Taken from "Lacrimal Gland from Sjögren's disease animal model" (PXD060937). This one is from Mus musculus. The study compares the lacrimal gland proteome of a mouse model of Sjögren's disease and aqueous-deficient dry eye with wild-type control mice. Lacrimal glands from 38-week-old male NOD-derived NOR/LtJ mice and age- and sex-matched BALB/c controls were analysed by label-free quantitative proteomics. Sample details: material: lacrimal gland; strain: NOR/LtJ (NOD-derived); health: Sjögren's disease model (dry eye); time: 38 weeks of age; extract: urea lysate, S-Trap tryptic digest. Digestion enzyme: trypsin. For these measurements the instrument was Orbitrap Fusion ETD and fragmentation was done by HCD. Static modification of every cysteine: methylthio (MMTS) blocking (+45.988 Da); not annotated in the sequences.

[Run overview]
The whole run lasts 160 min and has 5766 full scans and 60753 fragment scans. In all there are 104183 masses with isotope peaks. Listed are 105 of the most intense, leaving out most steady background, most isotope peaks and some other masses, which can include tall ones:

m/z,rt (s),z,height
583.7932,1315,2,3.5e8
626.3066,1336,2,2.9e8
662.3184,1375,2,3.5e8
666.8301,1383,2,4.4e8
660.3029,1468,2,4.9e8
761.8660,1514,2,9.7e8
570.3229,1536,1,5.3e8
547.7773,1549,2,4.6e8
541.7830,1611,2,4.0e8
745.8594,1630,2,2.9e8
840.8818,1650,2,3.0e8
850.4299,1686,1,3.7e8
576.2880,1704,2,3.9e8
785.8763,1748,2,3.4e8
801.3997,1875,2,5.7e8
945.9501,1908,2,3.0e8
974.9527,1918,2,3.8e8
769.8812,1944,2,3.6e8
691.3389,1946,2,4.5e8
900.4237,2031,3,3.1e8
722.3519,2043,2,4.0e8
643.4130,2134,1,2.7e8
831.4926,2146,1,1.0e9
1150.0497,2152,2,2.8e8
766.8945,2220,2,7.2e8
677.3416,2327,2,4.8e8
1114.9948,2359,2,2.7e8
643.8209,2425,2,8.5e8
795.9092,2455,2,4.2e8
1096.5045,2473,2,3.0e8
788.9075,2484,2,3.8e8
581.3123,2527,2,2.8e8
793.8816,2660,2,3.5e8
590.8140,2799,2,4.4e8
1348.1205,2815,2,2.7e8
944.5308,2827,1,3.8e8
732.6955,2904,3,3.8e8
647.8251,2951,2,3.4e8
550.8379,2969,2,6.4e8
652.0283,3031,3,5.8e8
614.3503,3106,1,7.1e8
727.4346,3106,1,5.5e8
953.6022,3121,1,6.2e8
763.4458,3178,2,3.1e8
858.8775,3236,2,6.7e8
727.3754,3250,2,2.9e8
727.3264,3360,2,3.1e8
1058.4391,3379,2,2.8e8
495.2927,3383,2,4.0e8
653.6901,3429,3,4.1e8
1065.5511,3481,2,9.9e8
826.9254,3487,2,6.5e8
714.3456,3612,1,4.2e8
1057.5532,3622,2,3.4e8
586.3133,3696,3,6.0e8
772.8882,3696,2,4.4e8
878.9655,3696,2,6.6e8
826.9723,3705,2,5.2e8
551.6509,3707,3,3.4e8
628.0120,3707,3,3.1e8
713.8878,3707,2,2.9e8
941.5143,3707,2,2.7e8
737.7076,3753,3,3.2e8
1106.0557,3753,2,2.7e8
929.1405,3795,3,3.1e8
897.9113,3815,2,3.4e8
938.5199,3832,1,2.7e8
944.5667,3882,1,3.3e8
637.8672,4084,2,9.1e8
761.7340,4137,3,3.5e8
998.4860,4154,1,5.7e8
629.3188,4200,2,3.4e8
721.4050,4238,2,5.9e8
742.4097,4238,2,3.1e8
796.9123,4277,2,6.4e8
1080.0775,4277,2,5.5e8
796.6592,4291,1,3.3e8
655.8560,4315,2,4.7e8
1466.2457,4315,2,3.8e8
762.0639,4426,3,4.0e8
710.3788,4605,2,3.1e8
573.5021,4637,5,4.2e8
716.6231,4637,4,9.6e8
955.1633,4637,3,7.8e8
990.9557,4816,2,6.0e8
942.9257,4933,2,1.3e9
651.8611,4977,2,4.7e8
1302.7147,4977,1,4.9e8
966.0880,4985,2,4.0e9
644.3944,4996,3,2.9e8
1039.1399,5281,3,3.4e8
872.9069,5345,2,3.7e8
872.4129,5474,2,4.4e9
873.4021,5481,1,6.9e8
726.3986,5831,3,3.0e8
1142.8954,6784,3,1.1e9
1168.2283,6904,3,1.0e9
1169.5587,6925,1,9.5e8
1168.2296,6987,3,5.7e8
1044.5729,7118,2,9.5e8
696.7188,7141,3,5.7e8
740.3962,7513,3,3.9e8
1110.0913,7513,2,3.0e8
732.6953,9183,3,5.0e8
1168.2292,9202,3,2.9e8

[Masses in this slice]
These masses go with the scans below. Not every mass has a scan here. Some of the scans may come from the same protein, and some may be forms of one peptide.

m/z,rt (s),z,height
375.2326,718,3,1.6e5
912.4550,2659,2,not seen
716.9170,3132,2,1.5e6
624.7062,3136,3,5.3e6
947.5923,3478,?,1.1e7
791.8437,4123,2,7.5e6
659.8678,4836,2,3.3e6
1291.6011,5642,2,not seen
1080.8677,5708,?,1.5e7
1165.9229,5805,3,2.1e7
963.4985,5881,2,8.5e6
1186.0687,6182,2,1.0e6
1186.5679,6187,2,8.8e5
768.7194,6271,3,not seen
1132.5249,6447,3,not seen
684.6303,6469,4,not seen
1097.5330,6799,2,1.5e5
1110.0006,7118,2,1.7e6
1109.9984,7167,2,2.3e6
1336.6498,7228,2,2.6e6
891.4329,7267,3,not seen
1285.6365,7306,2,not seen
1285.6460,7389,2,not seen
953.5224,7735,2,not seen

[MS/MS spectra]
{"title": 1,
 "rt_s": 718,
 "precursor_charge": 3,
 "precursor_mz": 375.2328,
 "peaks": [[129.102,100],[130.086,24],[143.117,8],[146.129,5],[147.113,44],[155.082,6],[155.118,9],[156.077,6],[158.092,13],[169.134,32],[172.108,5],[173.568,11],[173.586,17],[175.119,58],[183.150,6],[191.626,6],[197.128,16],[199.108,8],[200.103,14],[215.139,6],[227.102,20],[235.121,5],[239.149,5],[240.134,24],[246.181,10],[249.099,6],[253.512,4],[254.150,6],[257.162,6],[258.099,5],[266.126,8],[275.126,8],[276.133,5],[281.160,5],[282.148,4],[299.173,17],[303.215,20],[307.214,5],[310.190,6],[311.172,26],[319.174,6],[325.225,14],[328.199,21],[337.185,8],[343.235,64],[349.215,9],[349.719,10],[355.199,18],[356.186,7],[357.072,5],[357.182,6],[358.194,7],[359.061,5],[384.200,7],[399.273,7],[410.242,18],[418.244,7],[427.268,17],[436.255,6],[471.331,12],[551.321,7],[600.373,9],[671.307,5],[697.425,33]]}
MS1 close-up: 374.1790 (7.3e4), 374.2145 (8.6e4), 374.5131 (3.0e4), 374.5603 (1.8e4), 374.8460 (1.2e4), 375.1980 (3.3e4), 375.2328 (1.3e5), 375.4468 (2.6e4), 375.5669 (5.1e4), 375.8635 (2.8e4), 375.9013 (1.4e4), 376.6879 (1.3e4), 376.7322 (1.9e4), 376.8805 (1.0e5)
Peak assignments: {"y1": 147.113, "y2": 246.181, "y3": 343.235, "y4": 471.331, "y5": 600.373, "y6": 697.425, "y6(2+)": 349.215, "b2": 257.162, "b3": 328.199, "b4": 427.268, "y1-H2O": 129.102, "y1-NH3": 130.086, "y3-H2O": 325.225, "b2-H2O": 239.149, "b2-NH3": 240.134, "b3-H2O": 310.190, "b3-NH3": 311.172, "b4-NH3": 410.242, "b5-NH3(2+)": 254.150, "a4": 399.273, "internal QAV": 299.173, "internal PEK-H2O": 337.185, "internal PEK": 355.199, "internal PEKPV": 551.321}
Candidates, best first:
1) KQAVPEKPVK [confident]
From: Activated RNA polymerase II transcriptional coactivator p15 (Sub1, P11031)

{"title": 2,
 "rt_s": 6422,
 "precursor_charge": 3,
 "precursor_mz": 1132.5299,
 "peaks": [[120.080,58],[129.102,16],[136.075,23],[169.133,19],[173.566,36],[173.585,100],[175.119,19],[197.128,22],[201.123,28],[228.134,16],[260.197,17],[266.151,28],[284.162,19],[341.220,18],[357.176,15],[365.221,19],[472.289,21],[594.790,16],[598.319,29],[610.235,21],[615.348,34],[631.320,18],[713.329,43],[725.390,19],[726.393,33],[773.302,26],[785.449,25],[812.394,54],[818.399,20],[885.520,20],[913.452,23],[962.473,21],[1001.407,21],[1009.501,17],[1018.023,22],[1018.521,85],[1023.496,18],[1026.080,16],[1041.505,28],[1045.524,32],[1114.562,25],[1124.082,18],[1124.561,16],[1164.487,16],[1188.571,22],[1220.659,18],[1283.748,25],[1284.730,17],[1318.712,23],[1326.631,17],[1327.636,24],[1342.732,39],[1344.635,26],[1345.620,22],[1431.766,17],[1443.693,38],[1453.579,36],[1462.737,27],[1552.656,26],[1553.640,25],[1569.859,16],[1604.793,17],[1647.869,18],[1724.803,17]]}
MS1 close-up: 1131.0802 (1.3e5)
Peak assignments: {"y5": 610.235, "y6": 773.302, "y8": 1001.407, "y9": 1164.487, "y12": 1453.579, "y13": 1552.656, "b6": 713.329, "b7": 812.394, "b8": 913.452, "b9": 1041.505, "b10": 1188.571, "b10(2+)": 594.790, "y1-H2O": 129.102, "b9-H2O": 1023.496, "b12-H2O": 1344.635, "b12-NH3": 1345.620, "b13-H2O": 1443.693, "internal SVP-H2O": 266.151, "internal SVP": 284.162, "imm(F)": 120.080, "imm(Y)": 136.075}
Candidates, best first:
1) DAFEHIVTQFSSVPVSVVSDSYDIYNACEK [fairly confident]
From: Nicotinamide phosphoribosyltransferase (Nampt, Q99KQ4)

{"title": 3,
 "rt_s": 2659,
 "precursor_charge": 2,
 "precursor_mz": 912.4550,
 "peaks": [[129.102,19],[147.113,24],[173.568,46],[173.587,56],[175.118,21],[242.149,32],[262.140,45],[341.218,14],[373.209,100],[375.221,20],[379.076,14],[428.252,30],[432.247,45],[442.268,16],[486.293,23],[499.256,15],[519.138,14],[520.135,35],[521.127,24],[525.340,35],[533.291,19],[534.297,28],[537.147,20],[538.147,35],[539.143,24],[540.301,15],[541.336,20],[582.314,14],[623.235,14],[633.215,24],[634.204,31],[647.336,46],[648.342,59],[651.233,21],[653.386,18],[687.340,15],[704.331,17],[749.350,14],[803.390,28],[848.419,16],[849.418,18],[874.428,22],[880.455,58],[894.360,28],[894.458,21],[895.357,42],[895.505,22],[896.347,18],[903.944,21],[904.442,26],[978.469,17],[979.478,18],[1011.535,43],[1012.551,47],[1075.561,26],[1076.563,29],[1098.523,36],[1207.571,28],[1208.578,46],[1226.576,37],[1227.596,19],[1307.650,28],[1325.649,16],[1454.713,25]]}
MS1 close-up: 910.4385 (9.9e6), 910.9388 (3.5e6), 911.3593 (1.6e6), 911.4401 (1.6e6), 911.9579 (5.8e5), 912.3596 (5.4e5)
Peak assignments: {"y1": 147.113, "y6": 687.340, "y8": 978.469, "y10": 1207.571, "b3": 242.149, "y1-H2O": 129.102, "y8 13C": 979.478, "y10 13C": 1208.578}
Candidates, best first:
1) GAIQFVTQYQHSSTQK as its M+1 isotope [doubtful]
2) GAIQ[+0.9840]FVTQYQHSSTQK [doubtful]
3) GIEQAVQSHAVAEEEAR [doubtful]
4) GAIQFVTQ[+0.9840]YQHSSTQK [doubtful]
From: Protein transport protein Sec23B (Sec23b, Q9D662), if the peptide is right

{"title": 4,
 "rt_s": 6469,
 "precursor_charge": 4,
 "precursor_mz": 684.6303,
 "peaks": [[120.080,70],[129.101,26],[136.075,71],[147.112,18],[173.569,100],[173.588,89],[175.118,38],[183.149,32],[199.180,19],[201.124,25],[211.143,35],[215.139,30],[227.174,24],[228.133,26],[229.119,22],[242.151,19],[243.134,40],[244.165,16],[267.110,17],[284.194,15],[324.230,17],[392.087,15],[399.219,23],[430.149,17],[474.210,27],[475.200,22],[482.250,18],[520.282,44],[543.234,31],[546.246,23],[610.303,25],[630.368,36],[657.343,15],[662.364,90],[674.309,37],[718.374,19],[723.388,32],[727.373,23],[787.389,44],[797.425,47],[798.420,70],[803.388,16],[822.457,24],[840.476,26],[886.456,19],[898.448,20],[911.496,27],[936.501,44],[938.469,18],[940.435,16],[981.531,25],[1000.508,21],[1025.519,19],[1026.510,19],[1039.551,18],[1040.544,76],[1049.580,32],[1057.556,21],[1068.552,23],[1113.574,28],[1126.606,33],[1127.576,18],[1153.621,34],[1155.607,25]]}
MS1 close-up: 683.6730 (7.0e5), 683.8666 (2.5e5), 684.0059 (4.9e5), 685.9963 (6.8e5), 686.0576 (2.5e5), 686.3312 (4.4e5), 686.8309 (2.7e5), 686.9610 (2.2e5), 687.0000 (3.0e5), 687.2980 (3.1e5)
Peak assignments: {"y1": 175.118, "y4": 546.246, "y5": 674.309, "y6": 787.389, "y7": 886.456, "y8": 1000.508, "y9": 1113.574, "y11(2+)": 662.364, "b9": 1057.556, "y4-CH4SO": 482.250, "y5-CH4SO": 610.303, "y6-CH4SO": 723.388, "y7-CH4SO": 822.457, "y8-CH4SO": 936.501, "y9-CH4SO": 1049.580, "y11-CH4SO(2+)": 630.368, "y12-NH3(2+)": 718.374, "b4-H2O": 474.210, "b4-NH3": 475.200, "b7-H2O": 797.425, "b7-NH3": 798.420, "b7-H2O(2+)": 399.219, "b8-NH3": 911.496, "b9-H2O": 1039.551, "b9-NH3": 1040.544, "b9-H2O(2+)": 520.282, "b10-NH3": 1153.621, "internal PLI": 324.230}
Candidates, best first:
1) QPEHPLILELLEPLLNVIQHSM[+15.9949]R [fairly confident]
From: Myb-binding protein 1A (Mybbp1a, Q7TPV4)

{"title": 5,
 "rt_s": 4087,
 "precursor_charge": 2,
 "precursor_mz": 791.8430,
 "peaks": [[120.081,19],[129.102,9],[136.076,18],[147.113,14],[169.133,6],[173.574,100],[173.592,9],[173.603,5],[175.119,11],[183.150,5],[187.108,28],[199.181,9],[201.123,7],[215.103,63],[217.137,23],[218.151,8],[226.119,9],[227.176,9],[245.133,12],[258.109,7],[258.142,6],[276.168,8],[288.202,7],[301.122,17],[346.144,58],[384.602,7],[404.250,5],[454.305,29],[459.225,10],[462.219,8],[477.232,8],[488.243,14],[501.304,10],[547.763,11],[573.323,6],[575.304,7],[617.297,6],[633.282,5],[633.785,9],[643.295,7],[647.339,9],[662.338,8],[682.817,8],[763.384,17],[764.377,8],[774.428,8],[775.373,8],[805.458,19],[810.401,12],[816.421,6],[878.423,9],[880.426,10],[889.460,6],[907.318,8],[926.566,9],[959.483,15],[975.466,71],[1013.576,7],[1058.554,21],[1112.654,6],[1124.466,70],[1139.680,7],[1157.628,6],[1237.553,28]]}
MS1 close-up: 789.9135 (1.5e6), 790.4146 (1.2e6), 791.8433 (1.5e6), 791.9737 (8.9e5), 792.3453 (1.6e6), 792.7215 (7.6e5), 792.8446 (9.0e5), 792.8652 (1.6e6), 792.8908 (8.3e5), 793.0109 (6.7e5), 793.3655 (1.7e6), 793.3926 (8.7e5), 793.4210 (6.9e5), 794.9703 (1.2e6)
Peak assignments: {"y1": 147.113, "y2": 218.151, "y4": 462.219, "y5": 575.304, "y6": 662.338, "y7": 763.384, "y8": 878.423, "y9": 975.466, "y9(2+)": 488.243, "y10": 1124.466, "y11": 1237.553, "b2": 215.103, "b3": 346.144, "b4": 459.225, "y1-H2O": 129.102, "y2-NH3": 201.123, "a2": 187.108, "internal MI-CO": 217.137, "internal MI": 245.133, "internal PDTSLE": 643.295}
Candidates, best first:
1) DVMICPDTSLEDAK [confident]
From: Parkinson disease protein 7 homolog (Park7, Q99LX0)

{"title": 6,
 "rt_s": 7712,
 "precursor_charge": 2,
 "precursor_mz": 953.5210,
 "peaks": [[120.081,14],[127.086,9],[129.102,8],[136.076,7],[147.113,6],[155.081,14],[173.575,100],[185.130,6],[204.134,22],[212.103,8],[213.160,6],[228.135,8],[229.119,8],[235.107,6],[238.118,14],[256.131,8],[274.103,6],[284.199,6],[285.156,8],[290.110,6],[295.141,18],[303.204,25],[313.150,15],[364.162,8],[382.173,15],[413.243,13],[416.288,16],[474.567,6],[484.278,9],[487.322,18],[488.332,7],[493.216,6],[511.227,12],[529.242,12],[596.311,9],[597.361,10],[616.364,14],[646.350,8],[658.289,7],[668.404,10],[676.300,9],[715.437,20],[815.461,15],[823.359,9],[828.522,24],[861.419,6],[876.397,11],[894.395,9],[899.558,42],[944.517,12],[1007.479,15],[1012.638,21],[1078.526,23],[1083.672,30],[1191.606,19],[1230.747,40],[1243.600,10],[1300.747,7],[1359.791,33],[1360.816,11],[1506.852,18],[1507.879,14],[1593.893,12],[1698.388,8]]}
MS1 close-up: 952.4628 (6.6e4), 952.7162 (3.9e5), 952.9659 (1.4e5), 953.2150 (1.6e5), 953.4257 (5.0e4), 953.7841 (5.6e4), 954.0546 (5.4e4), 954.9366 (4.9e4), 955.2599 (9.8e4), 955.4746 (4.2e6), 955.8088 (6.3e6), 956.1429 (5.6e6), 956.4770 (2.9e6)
Peak assignments: {"y1": 147.113, "y2": 204.134, "y3": 303.204, "y4": 416.288, "y5": 487.322, "y6": 616.364, "y7": 715.437, "y8": 828.522, "y9": 899.558, "y10": 1012.638, "y11": 1083.672, "y12": 1230.747, "y13": 1359.791, "y14": 1506.852, "y15": 1593.893, "b2": 155.081, "b3": 212.103, "b4": 313.150, "b7": 676.300, "b8": 823.359, "b9": 894.395, "b10": 1007.479, "b11": 1078.526, "b12": 1191.606, "y1-H2O": 129.102, "b4-H2O": 295.141, "b5-H2O": 382.173, "b6-H2O": 529.242, "b7-H2O": 658.289, "b9-H2O": 876.397, "a2": 127.086, "a4": 285.156, "parent-H2O(2+)": 944.517, "internal AL": 185.130, "internal IV": 213.160, "internal VE": 229.119, "internal SF": 235.107, "internal PGT-H2O": 238.118, "internal PGT": 256.131, "internal AIV": 284.199, "internal AIVE": 413.243, "imm(F)": 120.081}
Candidates, best first:
1) GPGTSFEFALAIVEALVGK [confident]
From: Parkinson disease protein 7 homolog (Park7, Q99LX0)

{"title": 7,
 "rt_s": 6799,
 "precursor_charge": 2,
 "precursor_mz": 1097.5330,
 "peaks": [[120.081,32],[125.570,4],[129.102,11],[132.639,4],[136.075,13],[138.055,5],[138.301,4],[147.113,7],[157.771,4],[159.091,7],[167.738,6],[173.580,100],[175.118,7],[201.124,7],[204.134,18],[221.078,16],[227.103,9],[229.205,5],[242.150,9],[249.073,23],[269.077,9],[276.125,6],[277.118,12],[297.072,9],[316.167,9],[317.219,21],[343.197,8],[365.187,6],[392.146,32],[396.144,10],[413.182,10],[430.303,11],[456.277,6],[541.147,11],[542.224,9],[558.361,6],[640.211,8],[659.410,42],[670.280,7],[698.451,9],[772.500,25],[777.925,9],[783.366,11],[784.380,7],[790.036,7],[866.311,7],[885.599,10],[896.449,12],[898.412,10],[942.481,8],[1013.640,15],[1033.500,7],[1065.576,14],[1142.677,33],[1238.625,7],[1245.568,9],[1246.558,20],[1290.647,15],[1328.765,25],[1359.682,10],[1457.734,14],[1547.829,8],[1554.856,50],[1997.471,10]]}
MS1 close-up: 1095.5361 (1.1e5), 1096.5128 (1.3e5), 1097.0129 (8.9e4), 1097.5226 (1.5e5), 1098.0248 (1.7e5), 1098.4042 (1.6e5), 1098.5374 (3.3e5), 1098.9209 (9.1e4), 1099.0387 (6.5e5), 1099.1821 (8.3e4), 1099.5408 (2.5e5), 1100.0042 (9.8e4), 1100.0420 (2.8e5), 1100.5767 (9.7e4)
Peak assignments: {"y1": 147.113, "y2": 204.134, "y3": 317.219, "y4": 430.303, "y5": 558.361, "y6": 659.410, "y7": 772.500, "y9": 1013.640, "y10": 1142.677, "y11": 1328.765, "y13": 1554.856, "y13(2+)": 777.925, "b2": 249.073, "b3": 396.144, "b5": 640.211, "b7": 866.311, "y1-H2O": 129.102, "a2": 221.078, "internal PE": 227.103, "internal QL": 242.150, "internal CF-CO": 269.077, "internal FE": 277.118, "internal CF": 297.072, "internal ITQ": 343.197, "internal FED": 392.146, "internal PEW": 413.182, "internal CFED": 541.147, "internal PEWE": 542.224, "internal PEWEQ": 670.280, "internal PEWEQL": 783.366, "imm(F)": 120.081, "imm(W)": 159.091}
Candidates, best first:
1) VCFEDPEWEQLITQLLGK [confident]
From: Myb-binding protein 1A (Mybbp1a, Q7TPV4)

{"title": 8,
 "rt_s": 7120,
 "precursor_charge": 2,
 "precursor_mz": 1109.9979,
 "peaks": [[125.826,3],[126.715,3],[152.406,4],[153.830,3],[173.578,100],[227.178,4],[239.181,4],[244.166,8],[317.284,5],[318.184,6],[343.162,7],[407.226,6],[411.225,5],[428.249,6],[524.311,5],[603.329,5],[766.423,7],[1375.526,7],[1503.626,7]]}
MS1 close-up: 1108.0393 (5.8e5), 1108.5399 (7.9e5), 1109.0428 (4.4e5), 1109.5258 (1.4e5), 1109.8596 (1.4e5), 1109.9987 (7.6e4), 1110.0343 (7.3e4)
Peak assignments: {"y2": 244.166, "y3": 407.226, "y11": 1375.526, "y12": 1503.626, "b4": 343.162}
Candidates, best first:
1) LGDGLFLQCCEEVAELYPK [fairly confident]
From: Isocitrate dehydrogenase [NAD] subunit, mitochondrial (Idh3b, Q91VA7)

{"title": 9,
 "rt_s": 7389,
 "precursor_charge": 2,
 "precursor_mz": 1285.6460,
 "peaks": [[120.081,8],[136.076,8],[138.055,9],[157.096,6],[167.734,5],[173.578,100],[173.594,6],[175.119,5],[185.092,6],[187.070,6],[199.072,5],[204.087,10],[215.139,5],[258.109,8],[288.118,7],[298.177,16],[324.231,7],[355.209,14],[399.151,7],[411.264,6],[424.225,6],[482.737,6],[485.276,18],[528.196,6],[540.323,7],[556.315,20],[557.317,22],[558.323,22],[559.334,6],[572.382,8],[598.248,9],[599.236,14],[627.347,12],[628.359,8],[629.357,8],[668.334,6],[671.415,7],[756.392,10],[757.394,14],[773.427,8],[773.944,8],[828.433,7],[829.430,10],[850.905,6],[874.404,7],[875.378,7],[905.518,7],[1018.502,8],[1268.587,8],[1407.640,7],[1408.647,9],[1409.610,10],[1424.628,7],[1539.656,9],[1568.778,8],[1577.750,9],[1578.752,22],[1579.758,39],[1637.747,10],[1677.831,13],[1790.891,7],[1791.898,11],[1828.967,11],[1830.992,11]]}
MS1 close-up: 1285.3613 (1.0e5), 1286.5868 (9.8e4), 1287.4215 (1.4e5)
Peak assignments: {"y5": 572.382, "y14": 1637.747, "b2": 185.092, "b3": 298.177, "b4": 411.264, "b5": 558.323, "b6": 671.415, "b5-H2O": 540.323, "a2": 157.096, "imm(F)": 120.081, "imm(Y)": 136.076}
Candidates, best first:
1) SPLIFLYVVDTCLEEDDLQALK [fairly confident]
From: Protein transport protein Sec23B (Sec23b, Q9D662)

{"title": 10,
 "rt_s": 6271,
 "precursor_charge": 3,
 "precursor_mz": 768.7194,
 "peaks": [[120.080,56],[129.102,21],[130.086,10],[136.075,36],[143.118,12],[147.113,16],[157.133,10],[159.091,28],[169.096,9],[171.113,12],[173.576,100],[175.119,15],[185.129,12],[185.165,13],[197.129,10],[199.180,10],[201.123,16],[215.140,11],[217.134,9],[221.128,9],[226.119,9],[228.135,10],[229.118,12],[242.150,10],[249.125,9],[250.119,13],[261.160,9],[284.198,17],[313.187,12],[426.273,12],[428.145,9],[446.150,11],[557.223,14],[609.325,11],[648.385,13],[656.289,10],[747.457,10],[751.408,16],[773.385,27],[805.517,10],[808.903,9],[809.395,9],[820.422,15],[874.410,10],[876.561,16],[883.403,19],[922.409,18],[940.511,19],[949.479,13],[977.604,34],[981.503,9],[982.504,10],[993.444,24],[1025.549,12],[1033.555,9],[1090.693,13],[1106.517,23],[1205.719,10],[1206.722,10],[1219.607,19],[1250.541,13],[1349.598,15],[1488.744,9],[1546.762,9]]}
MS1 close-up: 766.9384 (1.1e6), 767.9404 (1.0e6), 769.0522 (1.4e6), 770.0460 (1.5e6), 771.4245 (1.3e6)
Peak assignments: {"y1": 147.113, "y5": 557.223, "y6": 656.289, "y9": 993.444, "y10": 1106.517, "y11": 1219.607, "y14": 1488.744, "y15(2+)": 773.385, "y16(2+)": 808.903, "y17(2+)": 883.403, "b2": 171.113, "b3": 284.198, "b5": 426.273, "y1-H2O": 129.102, "y1-NH3": 130.086, "y17-H2O(2+)": 874.410, "b16-H2O(2+)": 751.408, "a2": 143.118, "internal AGP": 226.119, "imm(F)": 120.080}
Candidates, best first:
1) GLIAAICAGPTALLAHEVGFGCK [confident]
From: Parkinson disease protein 7 homolog (Park7, Q99LX0)

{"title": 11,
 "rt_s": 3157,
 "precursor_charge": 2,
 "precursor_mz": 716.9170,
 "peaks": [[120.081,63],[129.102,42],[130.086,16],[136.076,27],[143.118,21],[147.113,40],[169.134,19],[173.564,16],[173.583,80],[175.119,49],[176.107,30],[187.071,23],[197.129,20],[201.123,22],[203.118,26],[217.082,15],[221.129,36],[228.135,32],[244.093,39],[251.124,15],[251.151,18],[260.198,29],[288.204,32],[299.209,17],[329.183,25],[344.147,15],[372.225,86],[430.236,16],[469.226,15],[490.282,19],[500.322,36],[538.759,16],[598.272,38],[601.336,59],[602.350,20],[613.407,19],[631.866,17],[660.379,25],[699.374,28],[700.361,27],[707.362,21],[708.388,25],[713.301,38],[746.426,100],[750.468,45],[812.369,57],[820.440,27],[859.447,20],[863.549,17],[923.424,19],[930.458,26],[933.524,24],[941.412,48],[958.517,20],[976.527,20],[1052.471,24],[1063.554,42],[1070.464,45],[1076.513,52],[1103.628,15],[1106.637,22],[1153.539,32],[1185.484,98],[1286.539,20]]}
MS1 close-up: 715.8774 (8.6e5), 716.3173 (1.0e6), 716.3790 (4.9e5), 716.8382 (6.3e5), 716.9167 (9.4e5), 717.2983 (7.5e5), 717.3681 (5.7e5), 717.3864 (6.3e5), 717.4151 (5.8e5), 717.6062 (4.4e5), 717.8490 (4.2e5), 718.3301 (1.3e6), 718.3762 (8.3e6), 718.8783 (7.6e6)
Peak assignments: {"y1": 147.113, "y4": 372.225, "y5": 500.322, "y6": 613.407, "y7": 750.468, "y8": 863.549, "y10": 1106.637, "y12(2+)": 631.866, "y13(2+)": 660.379, "b3": 228.135, "b8": 820.440, "b9": 933.524, "y1-H2O": 129.102, "y1-NH3": 130.086, "y2-NH3": 201.123, "a2": 143.118}
Candidates, best first:
1) LGGVDQIHIKPGAK [confident]
From: rRNA 2'-O-methyltransferase fibrillarin (Fbl, P35550)

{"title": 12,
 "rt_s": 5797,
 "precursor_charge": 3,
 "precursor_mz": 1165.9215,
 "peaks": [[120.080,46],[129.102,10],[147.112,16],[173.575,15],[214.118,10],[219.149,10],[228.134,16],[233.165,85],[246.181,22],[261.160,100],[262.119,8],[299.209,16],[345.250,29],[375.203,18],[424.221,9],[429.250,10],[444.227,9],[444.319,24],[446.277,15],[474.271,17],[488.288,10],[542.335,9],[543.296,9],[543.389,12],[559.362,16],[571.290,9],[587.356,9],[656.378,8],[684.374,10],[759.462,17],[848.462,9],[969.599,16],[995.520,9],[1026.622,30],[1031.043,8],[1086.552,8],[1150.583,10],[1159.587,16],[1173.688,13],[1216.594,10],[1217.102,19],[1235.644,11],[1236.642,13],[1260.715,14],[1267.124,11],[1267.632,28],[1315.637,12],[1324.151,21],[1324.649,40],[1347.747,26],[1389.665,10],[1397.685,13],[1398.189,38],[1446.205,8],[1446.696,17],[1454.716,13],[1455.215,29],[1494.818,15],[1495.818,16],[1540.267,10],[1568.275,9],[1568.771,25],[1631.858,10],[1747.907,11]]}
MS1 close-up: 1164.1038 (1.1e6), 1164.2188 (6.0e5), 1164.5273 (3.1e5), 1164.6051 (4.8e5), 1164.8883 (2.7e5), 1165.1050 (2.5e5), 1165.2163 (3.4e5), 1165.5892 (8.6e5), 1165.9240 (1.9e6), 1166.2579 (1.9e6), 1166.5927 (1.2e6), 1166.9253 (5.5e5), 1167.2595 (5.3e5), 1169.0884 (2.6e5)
Peak assignments: {"y1": 147.112, "y2": 246.181, "y3": 345.250, "y4": 444.319, "y5": 543.389, "y7": 759.462, "y9": 969.599, "y10": 1026.622, "y11": 1173.688, "y12": 1260.715, "y13": 1347.747, "y14": 1494.818, "y15": 1631.858, "y22(2+)": 1216.594, "y23(2+)": 1267.124, "y24(2+)": 1324.151, "y25(2+)": 1397.685, "y26(2+)": 1454.716, "y29(2+)": 1568.275, "b2": 261.160, "b5": 474.271, "b6": 587.356, "b8": 848.462, "y1-H2O": 129.102, "y21-NH3(2+)": 1150.583, "y24-NH3(2+)": 1315.637, "y26-NH3(2+)": 1446.205, "b7-NH3": 684.374, "a2": 233.165, "a5": 446.277, "a6": 559.362, "parent-H2O(3+)": 1159.587, "internal VGG": 214.118, "internal LN": 228.134, "internal NF": 262.119, "internal LNF": 375.203, "imm(F)": 120.080, "y22(2+) 13C": 1217.102, "y23(2+) 13C": 1267.632, "y24(2+) 13C": 1324.649, "y25(2+) 13C": 1398.189, "y26-NH3(2+) 13C": 1446.696, "y26(2+) 13C": 1455.215, "y14 13C": 1495.818, "y29(2+) 13C": 1568.771}
Candidates, best first:
1) LFVGGLNFNTDEQALEDHFSSFGPISEVVVVK as its M+1 isotope [fairly confident]
From: RNA-binding protein 3 (Rbm3, O89086)

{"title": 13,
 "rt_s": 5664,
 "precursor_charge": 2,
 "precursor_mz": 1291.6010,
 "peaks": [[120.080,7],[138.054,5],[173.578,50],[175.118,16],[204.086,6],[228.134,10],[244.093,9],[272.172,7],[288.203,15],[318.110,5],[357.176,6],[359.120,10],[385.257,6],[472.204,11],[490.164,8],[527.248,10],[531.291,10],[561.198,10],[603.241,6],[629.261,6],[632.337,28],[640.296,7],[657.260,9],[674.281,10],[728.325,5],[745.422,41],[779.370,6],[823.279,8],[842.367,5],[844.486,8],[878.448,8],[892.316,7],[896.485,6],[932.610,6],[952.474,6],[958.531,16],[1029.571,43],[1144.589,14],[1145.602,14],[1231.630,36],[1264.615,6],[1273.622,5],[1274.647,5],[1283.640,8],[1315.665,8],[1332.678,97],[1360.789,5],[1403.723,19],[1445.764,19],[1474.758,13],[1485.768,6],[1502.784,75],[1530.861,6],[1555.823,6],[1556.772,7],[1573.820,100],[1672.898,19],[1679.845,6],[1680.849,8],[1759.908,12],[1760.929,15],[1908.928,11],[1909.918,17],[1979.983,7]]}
Peak assignments: {"y1": 175.118, "y2": 288.203, "y4": 531.291, "y5": 632.337, "y6": 745.422, "y7": 844.486, "y8": 958.531, "y9": 1029.571, "y10": 1144.589, "y11": 1231.630, "y12": 1332.678, "y13": 1445.764, "y14": 1502.784, "y15": 1573.820, "y16": 1672.898, "y17": 1759.908, "y18": 1908.928, "b2": 228.134, "b3": 357.176, "b4": 472.204, "b5": 603.241, "b6": 674.281, "b7": 823.279, "y12-NH3": 1315.665, "y14-NH3": 1485.768, "y15-H2O": 1555.823, "b6-NH3": 657.260, "internal NE": 244.093, "internal DMA": 318.110, "internal NED": 359.120, "internal NEDM": 490.164, "y10 13C": 1145.602, "y18 13C": 1909.918}
Candidates, best first:
1) LNEDMACSVAGITSDANVLTNELR [confident]
From: Proteasome subunit alpha type-4 (Psma4, Q9R1P0)

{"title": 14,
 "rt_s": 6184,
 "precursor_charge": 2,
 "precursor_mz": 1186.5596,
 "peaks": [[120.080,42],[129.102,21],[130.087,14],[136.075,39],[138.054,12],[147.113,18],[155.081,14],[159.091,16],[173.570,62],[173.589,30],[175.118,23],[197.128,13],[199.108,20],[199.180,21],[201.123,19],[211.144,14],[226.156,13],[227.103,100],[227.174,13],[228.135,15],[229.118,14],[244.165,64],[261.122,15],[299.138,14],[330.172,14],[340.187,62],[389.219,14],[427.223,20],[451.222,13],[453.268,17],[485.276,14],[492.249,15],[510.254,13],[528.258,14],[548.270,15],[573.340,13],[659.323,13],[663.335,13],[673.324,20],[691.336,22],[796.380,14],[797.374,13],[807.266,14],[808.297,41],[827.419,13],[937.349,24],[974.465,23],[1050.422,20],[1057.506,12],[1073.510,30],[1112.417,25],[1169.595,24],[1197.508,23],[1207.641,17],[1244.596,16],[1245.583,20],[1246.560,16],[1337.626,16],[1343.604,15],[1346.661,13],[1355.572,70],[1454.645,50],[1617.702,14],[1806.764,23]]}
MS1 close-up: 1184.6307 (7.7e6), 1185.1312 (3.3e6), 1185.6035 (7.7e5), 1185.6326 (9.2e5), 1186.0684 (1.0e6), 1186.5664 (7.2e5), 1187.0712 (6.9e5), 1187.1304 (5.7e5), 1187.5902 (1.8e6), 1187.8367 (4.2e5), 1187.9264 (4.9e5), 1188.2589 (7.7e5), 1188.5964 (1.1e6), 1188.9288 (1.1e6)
Peak assignments: {"y1": 147.113, "y2": 244.165, "y7": 808.297, "y8": 937.349, "y9": 1050.422, "y10": 1197.508, "y12": 1355.572, "y13": 1454.645, "y14": 1617.702, "b2": 227.174, "b4": 453.268, "y1-H2O": 129.102, "y1-NH3": 130.087, "y2-H2O": 226.156, "a2": 199.180, "internal IPE": 340.187, "internal STYV": 451.222, "imm(F)": 120.080, "imm(Y)": 136.075}
Candidates, best first:
1) IIPEISTYVGTFLEGCQDDPK as its M+1 isotope [confident]
From: Myb-binding protein 1A (Mybbp1a, Q7TPV4)

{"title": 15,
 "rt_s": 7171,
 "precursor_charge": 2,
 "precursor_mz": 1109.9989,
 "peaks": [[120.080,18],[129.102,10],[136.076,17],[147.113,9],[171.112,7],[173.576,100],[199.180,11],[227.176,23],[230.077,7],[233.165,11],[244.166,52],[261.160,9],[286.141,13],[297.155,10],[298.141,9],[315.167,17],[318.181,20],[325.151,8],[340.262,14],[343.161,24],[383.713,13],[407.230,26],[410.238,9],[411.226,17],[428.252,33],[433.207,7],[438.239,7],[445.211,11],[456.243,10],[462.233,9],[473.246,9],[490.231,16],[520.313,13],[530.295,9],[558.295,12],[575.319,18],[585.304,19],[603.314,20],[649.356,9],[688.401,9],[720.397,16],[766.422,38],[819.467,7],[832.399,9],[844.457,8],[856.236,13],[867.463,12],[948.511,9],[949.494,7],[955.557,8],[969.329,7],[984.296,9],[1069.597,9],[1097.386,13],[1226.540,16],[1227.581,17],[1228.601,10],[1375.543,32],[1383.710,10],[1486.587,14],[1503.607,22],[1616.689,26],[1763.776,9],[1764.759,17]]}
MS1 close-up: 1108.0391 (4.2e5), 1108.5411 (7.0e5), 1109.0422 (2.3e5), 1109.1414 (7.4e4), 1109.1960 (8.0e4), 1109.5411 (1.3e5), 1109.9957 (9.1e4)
The same precursor as scan 8. Recurring here: scan 8's b4, y2, y3, y11 and y12.
Peak assignments: {"y1": 147.113, "y2": 244.166, "y3": 407.230, "y4": 520.313, "y5": 649.356, "y6": 720.397, "y7": 819.467, "y8": 948.511, "y10": 1226.540, "y11": 1375.543, "y12": 1503.607, "y13": 1616.689, "y14": 1763.776, "b2": 171.112, "b3": 286.141, "b4": 343.161, "b5": 456.243, "b6": 603.314, "b8": 844.457, "y1-H2O": 129.102, "y12-NH3": 1486.587, "b4-H2O": 325.151, "b5-H2O": 438.239, "b6-H2O": 585.304, "a4": 315.167, "a5": 428.252, "a6": 575.319, "internal GDG": 230.077, "internal LF-CO": 233.165, "internal LF": 261.160, "internal GLF": 318.181, "internal DGLF": 433.207, "imm(F)": 120.080, "imm(Y)": 136.076}
Candidates, best first:
1) LGDGLFLQCCEEVAELYPK [confident]
From: Isocitrate dehydrogenase [NAD] subunit, mitochondrial (Idh3b, Q91VA7)

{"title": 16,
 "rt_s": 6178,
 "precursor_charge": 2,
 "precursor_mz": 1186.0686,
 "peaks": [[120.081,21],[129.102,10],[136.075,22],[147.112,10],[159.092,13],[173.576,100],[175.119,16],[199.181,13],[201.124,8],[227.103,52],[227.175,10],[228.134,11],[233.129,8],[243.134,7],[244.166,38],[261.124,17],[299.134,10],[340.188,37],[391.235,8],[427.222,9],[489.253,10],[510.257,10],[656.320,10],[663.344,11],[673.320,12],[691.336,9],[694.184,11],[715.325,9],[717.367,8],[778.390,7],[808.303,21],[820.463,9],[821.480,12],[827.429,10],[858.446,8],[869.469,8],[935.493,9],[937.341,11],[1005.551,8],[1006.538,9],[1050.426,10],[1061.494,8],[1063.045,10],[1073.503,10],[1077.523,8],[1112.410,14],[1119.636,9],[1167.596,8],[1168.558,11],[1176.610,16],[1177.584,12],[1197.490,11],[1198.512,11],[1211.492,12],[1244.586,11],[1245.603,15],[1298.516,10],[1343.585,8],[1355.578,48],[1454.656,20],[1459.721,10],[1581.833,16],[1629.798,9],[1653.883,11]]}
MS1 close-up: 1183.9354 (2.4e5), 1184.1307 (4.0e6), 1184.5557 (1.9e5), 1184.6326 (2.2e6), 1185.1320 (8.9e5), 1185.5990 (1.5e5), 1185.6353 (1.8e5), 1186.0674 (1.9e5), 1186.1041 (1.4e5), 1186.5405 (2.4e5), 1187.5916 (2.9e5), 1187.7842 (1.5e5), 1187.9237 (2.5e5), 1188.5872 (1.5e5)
Peak assignments: {"y1": 147.112, "y2": 244.166, "y7": 808.303, "y8": 937.341, "y9": 1050.426, "y10": 1197.490, "y11": 1298.516, "y12": 1355.578, "y13": 1454.656, "b2": 227.175, "y1-H2O": 129.102, "a2": 199.181, "internal IPE": 340.188, "internal PEIS": 427.222, "internal PEISTY": 691.336, "imm(F)": 120.081, "imm(Y)": 136.075}
Candidates, best first:
1) IIPEISTYVGTFLEGCQDDPK [confident]
From: Myb-binding protein 1A (Mybbp1a, Q7TPV4)

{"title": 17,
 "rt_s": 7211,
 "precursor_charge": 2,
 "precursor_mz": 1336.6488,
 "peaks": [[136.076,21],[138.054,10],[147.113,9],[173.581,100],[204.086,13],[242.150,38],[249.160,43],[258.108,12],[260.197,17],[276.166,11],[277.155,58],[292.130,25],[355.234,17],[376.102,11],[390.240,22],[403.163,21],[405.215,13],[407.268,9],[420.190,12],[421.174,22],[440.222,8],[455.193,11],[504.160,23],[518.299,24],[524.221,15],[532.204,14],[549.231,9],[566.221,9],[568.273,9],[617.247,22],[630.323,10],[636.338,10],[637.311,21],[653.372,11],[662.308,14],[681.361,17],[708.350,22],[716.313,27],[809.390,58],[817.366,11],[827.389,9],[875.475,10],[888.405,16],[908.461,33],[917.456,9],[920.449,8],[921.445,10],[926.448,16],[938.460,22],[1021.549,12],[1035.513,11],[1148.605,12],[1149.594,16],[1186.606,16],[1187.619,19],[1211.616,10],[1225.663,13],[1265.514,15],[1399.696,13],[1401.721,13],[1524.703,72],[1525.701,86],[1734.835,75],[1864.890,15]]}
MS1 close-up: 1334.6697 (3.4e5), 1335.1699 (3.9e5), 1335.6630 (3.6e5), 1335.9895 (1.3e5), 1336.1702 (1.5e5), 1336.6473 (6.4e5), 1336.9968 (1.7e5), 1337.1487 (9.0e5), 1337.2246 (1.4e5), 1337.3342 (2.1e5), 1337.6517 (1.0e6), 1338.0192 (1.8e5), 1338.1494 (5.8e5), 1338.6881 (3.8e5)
Peak assignments: {"y1": 147.113, "y2": 260.197, "y4": 524.221, "y5": 637.311, "y6": 708.350, "y7": 809.390, "y8": 908.461, "y9": 1021.549, "y10": 1149.594, "y13": 1524.703, "y15": 1734.835, "b2": 277.155, "b3": 390.240, "b4": 518.299, "b5": 681.361, "b7": 938.460, "b8": 1035.513, "b9": 1148.605, "b7-H2O": 920.449, "b7-NH3": 921.445, "a2": 249.160, "internal LQ": 242.150, "internal QE": 258.108, "internal QY": 292.130, "internal LLQ": 355.234, "internal PCE": 376.102, "internal YQE-H2O": 403.163, "internal LQY": 405.215, "internal QYQ": 420.190, "internal YQE": 421.174, "internal PCEQ": 504.160, "internal QYQE": 549.231, "internal PCEQL": 617.247, "internal PCEQLV": 716.313, "imm(Y)": 136.076, "y13 13C": 1525.701}
Candidates, best first:
1) YLLQYQEPIPCEQLVTALCDIK [confident]
From: Proteasome subunit alpha type-4 (Psma4, Q9R1P0)

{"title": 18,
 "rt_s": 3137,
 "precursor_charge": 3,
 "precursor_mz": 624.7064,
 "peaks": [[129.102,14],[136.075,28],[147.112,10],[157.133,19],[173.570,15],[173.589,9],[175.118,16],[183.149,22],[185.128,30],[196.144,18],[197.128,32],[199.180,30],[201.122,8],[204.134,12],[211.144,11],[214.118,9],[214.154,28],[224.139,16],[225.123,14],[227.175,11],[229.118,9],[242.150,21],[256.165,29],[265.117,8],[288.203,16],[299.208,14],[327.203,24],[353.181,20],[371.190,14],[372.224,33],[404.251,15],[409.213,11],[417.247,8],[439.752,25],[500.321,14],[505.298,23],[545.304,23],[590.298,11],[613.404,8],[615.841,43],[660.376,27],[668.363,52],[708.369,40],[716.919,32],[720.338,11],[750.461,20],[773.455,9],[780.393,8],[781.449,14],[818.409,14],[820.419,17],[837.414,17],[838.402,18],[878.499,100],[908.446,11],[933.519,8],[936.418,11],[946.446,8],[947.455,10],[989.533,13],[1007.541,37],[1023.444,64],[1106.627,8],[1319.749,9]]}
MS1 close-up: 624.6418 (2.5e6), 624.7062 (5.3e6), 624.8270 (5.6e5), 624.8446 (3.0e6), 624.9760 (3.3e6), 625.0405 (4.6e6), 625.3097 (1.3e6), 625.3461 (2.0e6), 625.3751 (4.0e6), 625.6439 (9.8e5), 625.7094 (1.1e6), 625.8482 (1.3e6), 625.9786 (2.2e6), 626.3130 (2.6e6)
Relative to scan 11, this peptide measures about 439.28 Da heavier. The peaks in common include scan 11's y1, y4, y5, y6, y7, y10 and y13(2+).
Peak assignments: {"y1": 147.112, "y4": 372.224, "y5": 500.321, "y6": 613.404, "y7": 750.461, "y10": 1106.627, "y13": 1319.749, "y13(2+)": 660.376, "y14(2+)": 716.919, "y15(2+)": 773.455, "b2": 185.128, "b3": 256.165, "b4": 327.203, "y1-H2O": 129.102, "y2-NH3": 201.122, "y5-NH3(2+)": 242.150, "y10-NH3(2+)": 545.304, "a2": 157.133, "a4": 299.208, "internal AAA": 214.118}
Candidates, best first:
1) LAAAILGGVDQIHIKPGAK [confident]
From: rRNA 2'-O-methyltransferase fibrillarin (Fbl, P35550)

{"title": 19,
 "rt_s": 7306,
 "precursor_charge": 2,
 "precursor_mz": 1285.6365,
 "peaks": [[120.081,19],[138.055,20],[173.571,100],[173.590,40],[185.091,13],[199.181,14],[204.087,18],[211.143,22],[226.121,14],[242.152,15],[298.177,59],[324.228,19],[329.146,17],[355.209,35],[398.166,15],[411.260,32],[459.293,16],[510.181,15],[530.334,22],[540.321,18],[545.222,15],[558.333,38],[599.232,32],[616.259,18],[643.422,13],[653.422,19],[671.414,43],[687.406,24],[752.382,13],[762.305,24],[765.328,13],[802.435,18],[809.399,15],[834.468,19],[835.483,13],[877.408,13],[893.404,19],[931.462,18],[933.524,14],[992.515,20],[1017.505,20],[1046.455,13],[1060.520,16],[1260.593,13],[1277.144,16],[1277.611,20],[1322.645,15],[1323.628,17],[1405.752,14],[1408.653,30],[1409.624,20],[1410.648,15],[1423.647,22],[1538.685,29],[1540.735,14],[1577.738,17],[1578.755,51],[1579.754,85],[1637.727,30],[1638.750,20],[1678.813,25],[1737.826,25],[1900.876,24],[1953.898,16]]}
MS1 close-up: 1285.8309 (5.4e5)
The same precursor as scan 9. Recurring here: that scan's b2, b3, b4, b5, b6 and y14.
Peak assignments: {"y4": 459.293, "y6": 687.406, "y7": 802.435, "y8": 931.462, "y9": 1060.520, "y12": 1423.647, "y13": 1538.685, "y14": 1637.727, "b2": 185.091, "b3": 298.177, "b4": 411.260, "b5": 558.333, "b6": 671.414, "b7": 834.468, "b5-H2O": 540.321, "a5": 530.334, "a6": 643.422, "parent-NH3(2+)": 1277.144, "internal PLI": 324.228, "imm(F)": 120.081}
Candidates, best first:
1) SPLIFLYVVDTCLEEDDLQALK [confident]
From: Protein transport protein Sec23B (Sec23b, Q9D662)

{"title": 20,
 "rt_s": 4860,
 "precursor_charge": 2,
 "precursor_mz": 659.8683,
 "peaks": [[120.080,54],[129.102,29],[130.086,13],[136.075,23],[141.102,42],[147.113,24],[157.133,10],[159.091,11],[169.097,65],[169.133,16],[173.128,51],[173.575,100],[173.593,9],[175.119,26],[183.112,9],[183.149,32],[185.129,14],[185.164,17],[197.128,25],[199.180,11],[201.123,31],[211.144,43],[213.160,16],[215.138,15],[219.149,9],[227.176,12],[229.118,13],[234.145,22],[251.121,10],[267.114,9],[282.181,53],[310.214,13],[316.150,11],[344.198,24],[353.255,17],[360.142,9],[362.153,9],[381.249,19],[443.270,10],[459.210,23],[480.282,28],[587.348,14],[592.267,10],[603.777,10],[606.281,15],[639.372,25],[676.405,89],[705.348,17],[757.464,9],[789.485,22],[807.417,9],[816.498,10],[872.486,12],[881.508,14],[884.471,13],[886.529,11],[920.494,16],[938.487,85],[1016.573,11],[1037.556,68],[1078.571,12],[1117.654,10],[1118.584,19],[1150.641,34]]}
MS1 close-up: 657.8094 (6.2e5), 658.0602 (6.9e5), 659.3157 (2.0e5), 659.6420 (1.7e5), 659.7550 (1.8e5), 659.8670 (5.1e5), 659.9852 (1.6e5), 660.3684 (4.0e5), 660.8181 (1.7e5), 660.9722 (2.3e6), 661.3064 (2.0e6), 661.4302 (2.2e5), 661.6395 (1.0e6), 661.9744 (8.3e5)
Peak assignments: {"y1": 147.113, "y2": 234.145, "y4": 480.282, "y6": 676.405, "y7": 789.485, "y8": 938.487, "y9": 1037.556, "y10": 1150.641, "b2": 169.097, "b3": 282.181, "b4": 381.249, "y1-H2O": 129.102, "y1-NH3": 130.086, "a2": 141.102, "a4": 353.255, "internal PV-CO": 169.133, "internal PL-CO": 183.149, "internal LV-CO": 185.164, "internal PV": 197.128, "internal PL": 211.144, "internal LV": 213.160, "internal PLV": 310.214, "internal PVF": 344.198, "internal CLP": 360.142, "internal PLVC": 459.210, "imm(F)": 120.080}
Candidates, best first:
1) APLVCLPVFVSK [confident]
From: Ester hydrolase C11orf54 homolog (Q91V76)

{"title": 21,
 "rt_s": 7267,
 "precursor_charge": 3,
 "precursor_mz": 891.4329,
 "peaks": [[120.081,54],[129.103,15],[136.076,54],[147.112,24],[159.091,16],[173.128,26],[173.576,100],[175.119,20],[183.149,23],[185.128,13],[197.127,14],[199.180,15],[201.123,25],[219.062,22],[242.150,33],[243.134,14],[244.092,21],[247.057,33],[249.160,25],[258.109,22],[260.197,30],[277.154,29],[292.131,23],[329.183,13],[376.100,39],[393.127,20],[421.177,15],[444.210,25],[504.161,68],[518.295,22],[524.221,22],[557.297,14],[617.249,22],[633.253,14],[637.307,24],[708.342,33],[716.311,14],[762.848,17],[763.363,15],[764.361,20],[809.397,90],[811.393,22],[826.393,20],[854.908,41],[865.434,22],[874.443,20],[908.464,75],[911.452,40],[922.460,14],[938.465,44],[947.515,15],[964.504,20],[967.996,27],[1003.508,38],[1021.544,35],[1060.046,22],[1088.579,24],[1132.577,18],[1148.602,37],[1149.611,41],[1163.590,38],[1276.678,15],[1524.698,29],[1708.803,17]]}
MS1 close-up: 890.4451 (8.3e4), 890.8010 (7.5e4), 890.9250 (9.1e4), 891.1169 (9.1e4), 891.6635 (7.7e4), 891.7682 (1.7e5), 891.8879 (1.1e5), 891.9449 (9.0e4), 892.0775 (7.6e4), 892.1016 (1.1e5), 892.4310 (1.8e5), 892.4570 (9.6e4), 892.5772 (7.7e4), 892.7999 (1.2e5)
Same neutral mass as scan 17, at another charge. The peaks in common include scan 17's y4, y5, y6, y7, y8, y9, y10 and y13.
Peak assignments: {"y1": 147.112, "y2": 260.197, "y4": 524.221, "y5": 637.307, "y6": 708.342, "y7": 809.397, "y8": 908.464, "y9": 1021.544, "y10": 1149.611, "y13": 1524.698, "y13(2+)": 762.848, "b2": 277.154, "b4": 518.295, "b7": 938.465, "b9": 1148.602, "y1-H2O": 129.103, "y10-NH3": 1132.577, "a2": 249.160, "internal PCE": 376.100, "internal PCEQ": 504.161, "internal PCEQLV": 716.311, "imm(Y)": 136.076}
Candidates, best first:
1) YLLQYQEPIPCEQLVTALCDIK [confident]
From: Proteasome subunit alpha type-4 (Psma4, Q9R1P0)

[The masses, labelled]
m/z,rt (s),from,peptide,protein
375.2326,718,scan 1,KQAVPEKPVK,Sub1
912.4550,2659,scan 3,GAIQFVTQYQHSSTQK as its M+1 isotope (only a guess),"Sec23b, if the peptide is right"
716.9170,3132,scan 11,LGGVDQIHIKPGAK,Fbl
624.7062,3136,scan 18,LAAAILGGVDQIHIKPGAK,Fbl
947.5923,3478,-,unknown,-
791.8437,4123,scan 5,DVMICPDTSLEDAK,Park7
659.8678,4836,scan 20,APLVCLPVFVSK,Ester hydrolase C11orf54 homolog (Q91V76)
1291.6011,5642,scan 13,LNEDMACSVAGITSDANVLTNELR,Psma4
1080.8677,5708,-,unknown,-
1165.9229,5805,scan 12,LFVGGLNFNTDEQALEDHFSSFGPISEVVVVK as its M+1 isotope,Rbm3
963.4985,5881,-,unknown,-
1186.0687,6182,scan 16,IIPEISTYVGTFLEGCQDDPK,Mybbp1a
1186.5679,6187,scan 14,IIPEISTYVGTFLEGCQDDPK as its M+1 isotope,Mybbp1a
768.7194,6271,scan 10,GLIAAICAGPTALLAHEVGFGCK,Park7
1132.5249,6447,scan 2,DAFEHIVTQFSSVPVSVVSDSYDIYNACEK,Nampt
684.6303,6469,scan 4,QPEHPLILELLEPLLNVIQHSM[+15.9949]R,Mybbp1a
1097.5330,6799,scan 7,VCFEDPEWEQLITQLLGK,Mybbp1a
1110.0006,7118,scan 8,LGDGLFLQCCEEVAELYPK,Idh3b
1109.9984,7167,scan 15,LGDGLFLQCCEEVAELYPK,Idh3b
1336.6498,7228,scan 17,YLLQYQEPIPCEQLVTALCDIK,Psma4
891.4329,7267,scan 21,YLLQYQEPIPCEQLVTALCDIK,Psma4
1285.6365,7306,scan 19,SPLIFLYVVDTCLEEDDLQALK,Sec23b
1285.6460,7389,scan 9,SPLIFLYVVDTCLEEDDLQALK,Sec23b
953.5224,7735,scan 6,GPGTSFEFALAIVEALVGK,Park7

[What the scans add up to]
- Scans 4, 7, 14 and 16: 3 peptides of Myb-binding protein 1A (Mybbp1a, Q7TPV4). These scans cover residues 346-366, 838-860 and 1042-1059 of its 1344 residues.
- Scans 5, 6 and 10: 3 peptides of Parkinson disease protein 7 homolog (Park7, Q99LX0). These scans cover residues 49-62, 100-122 and 157-175 of its 189 residues.
- Scans 11 and 18: 2 peptides of rRNA 2'-O-methyltransferase fibrillarin (Fbl, P35550). These scans cover residues 150-168 of its 327 residues.
- Scans 13, 17 and 21: 2 peptides of Proteasome subunit alpha type-4 (Psma4, Q9R1P0). These scans cover residues 68-91 and 97-118 of its 261 residues.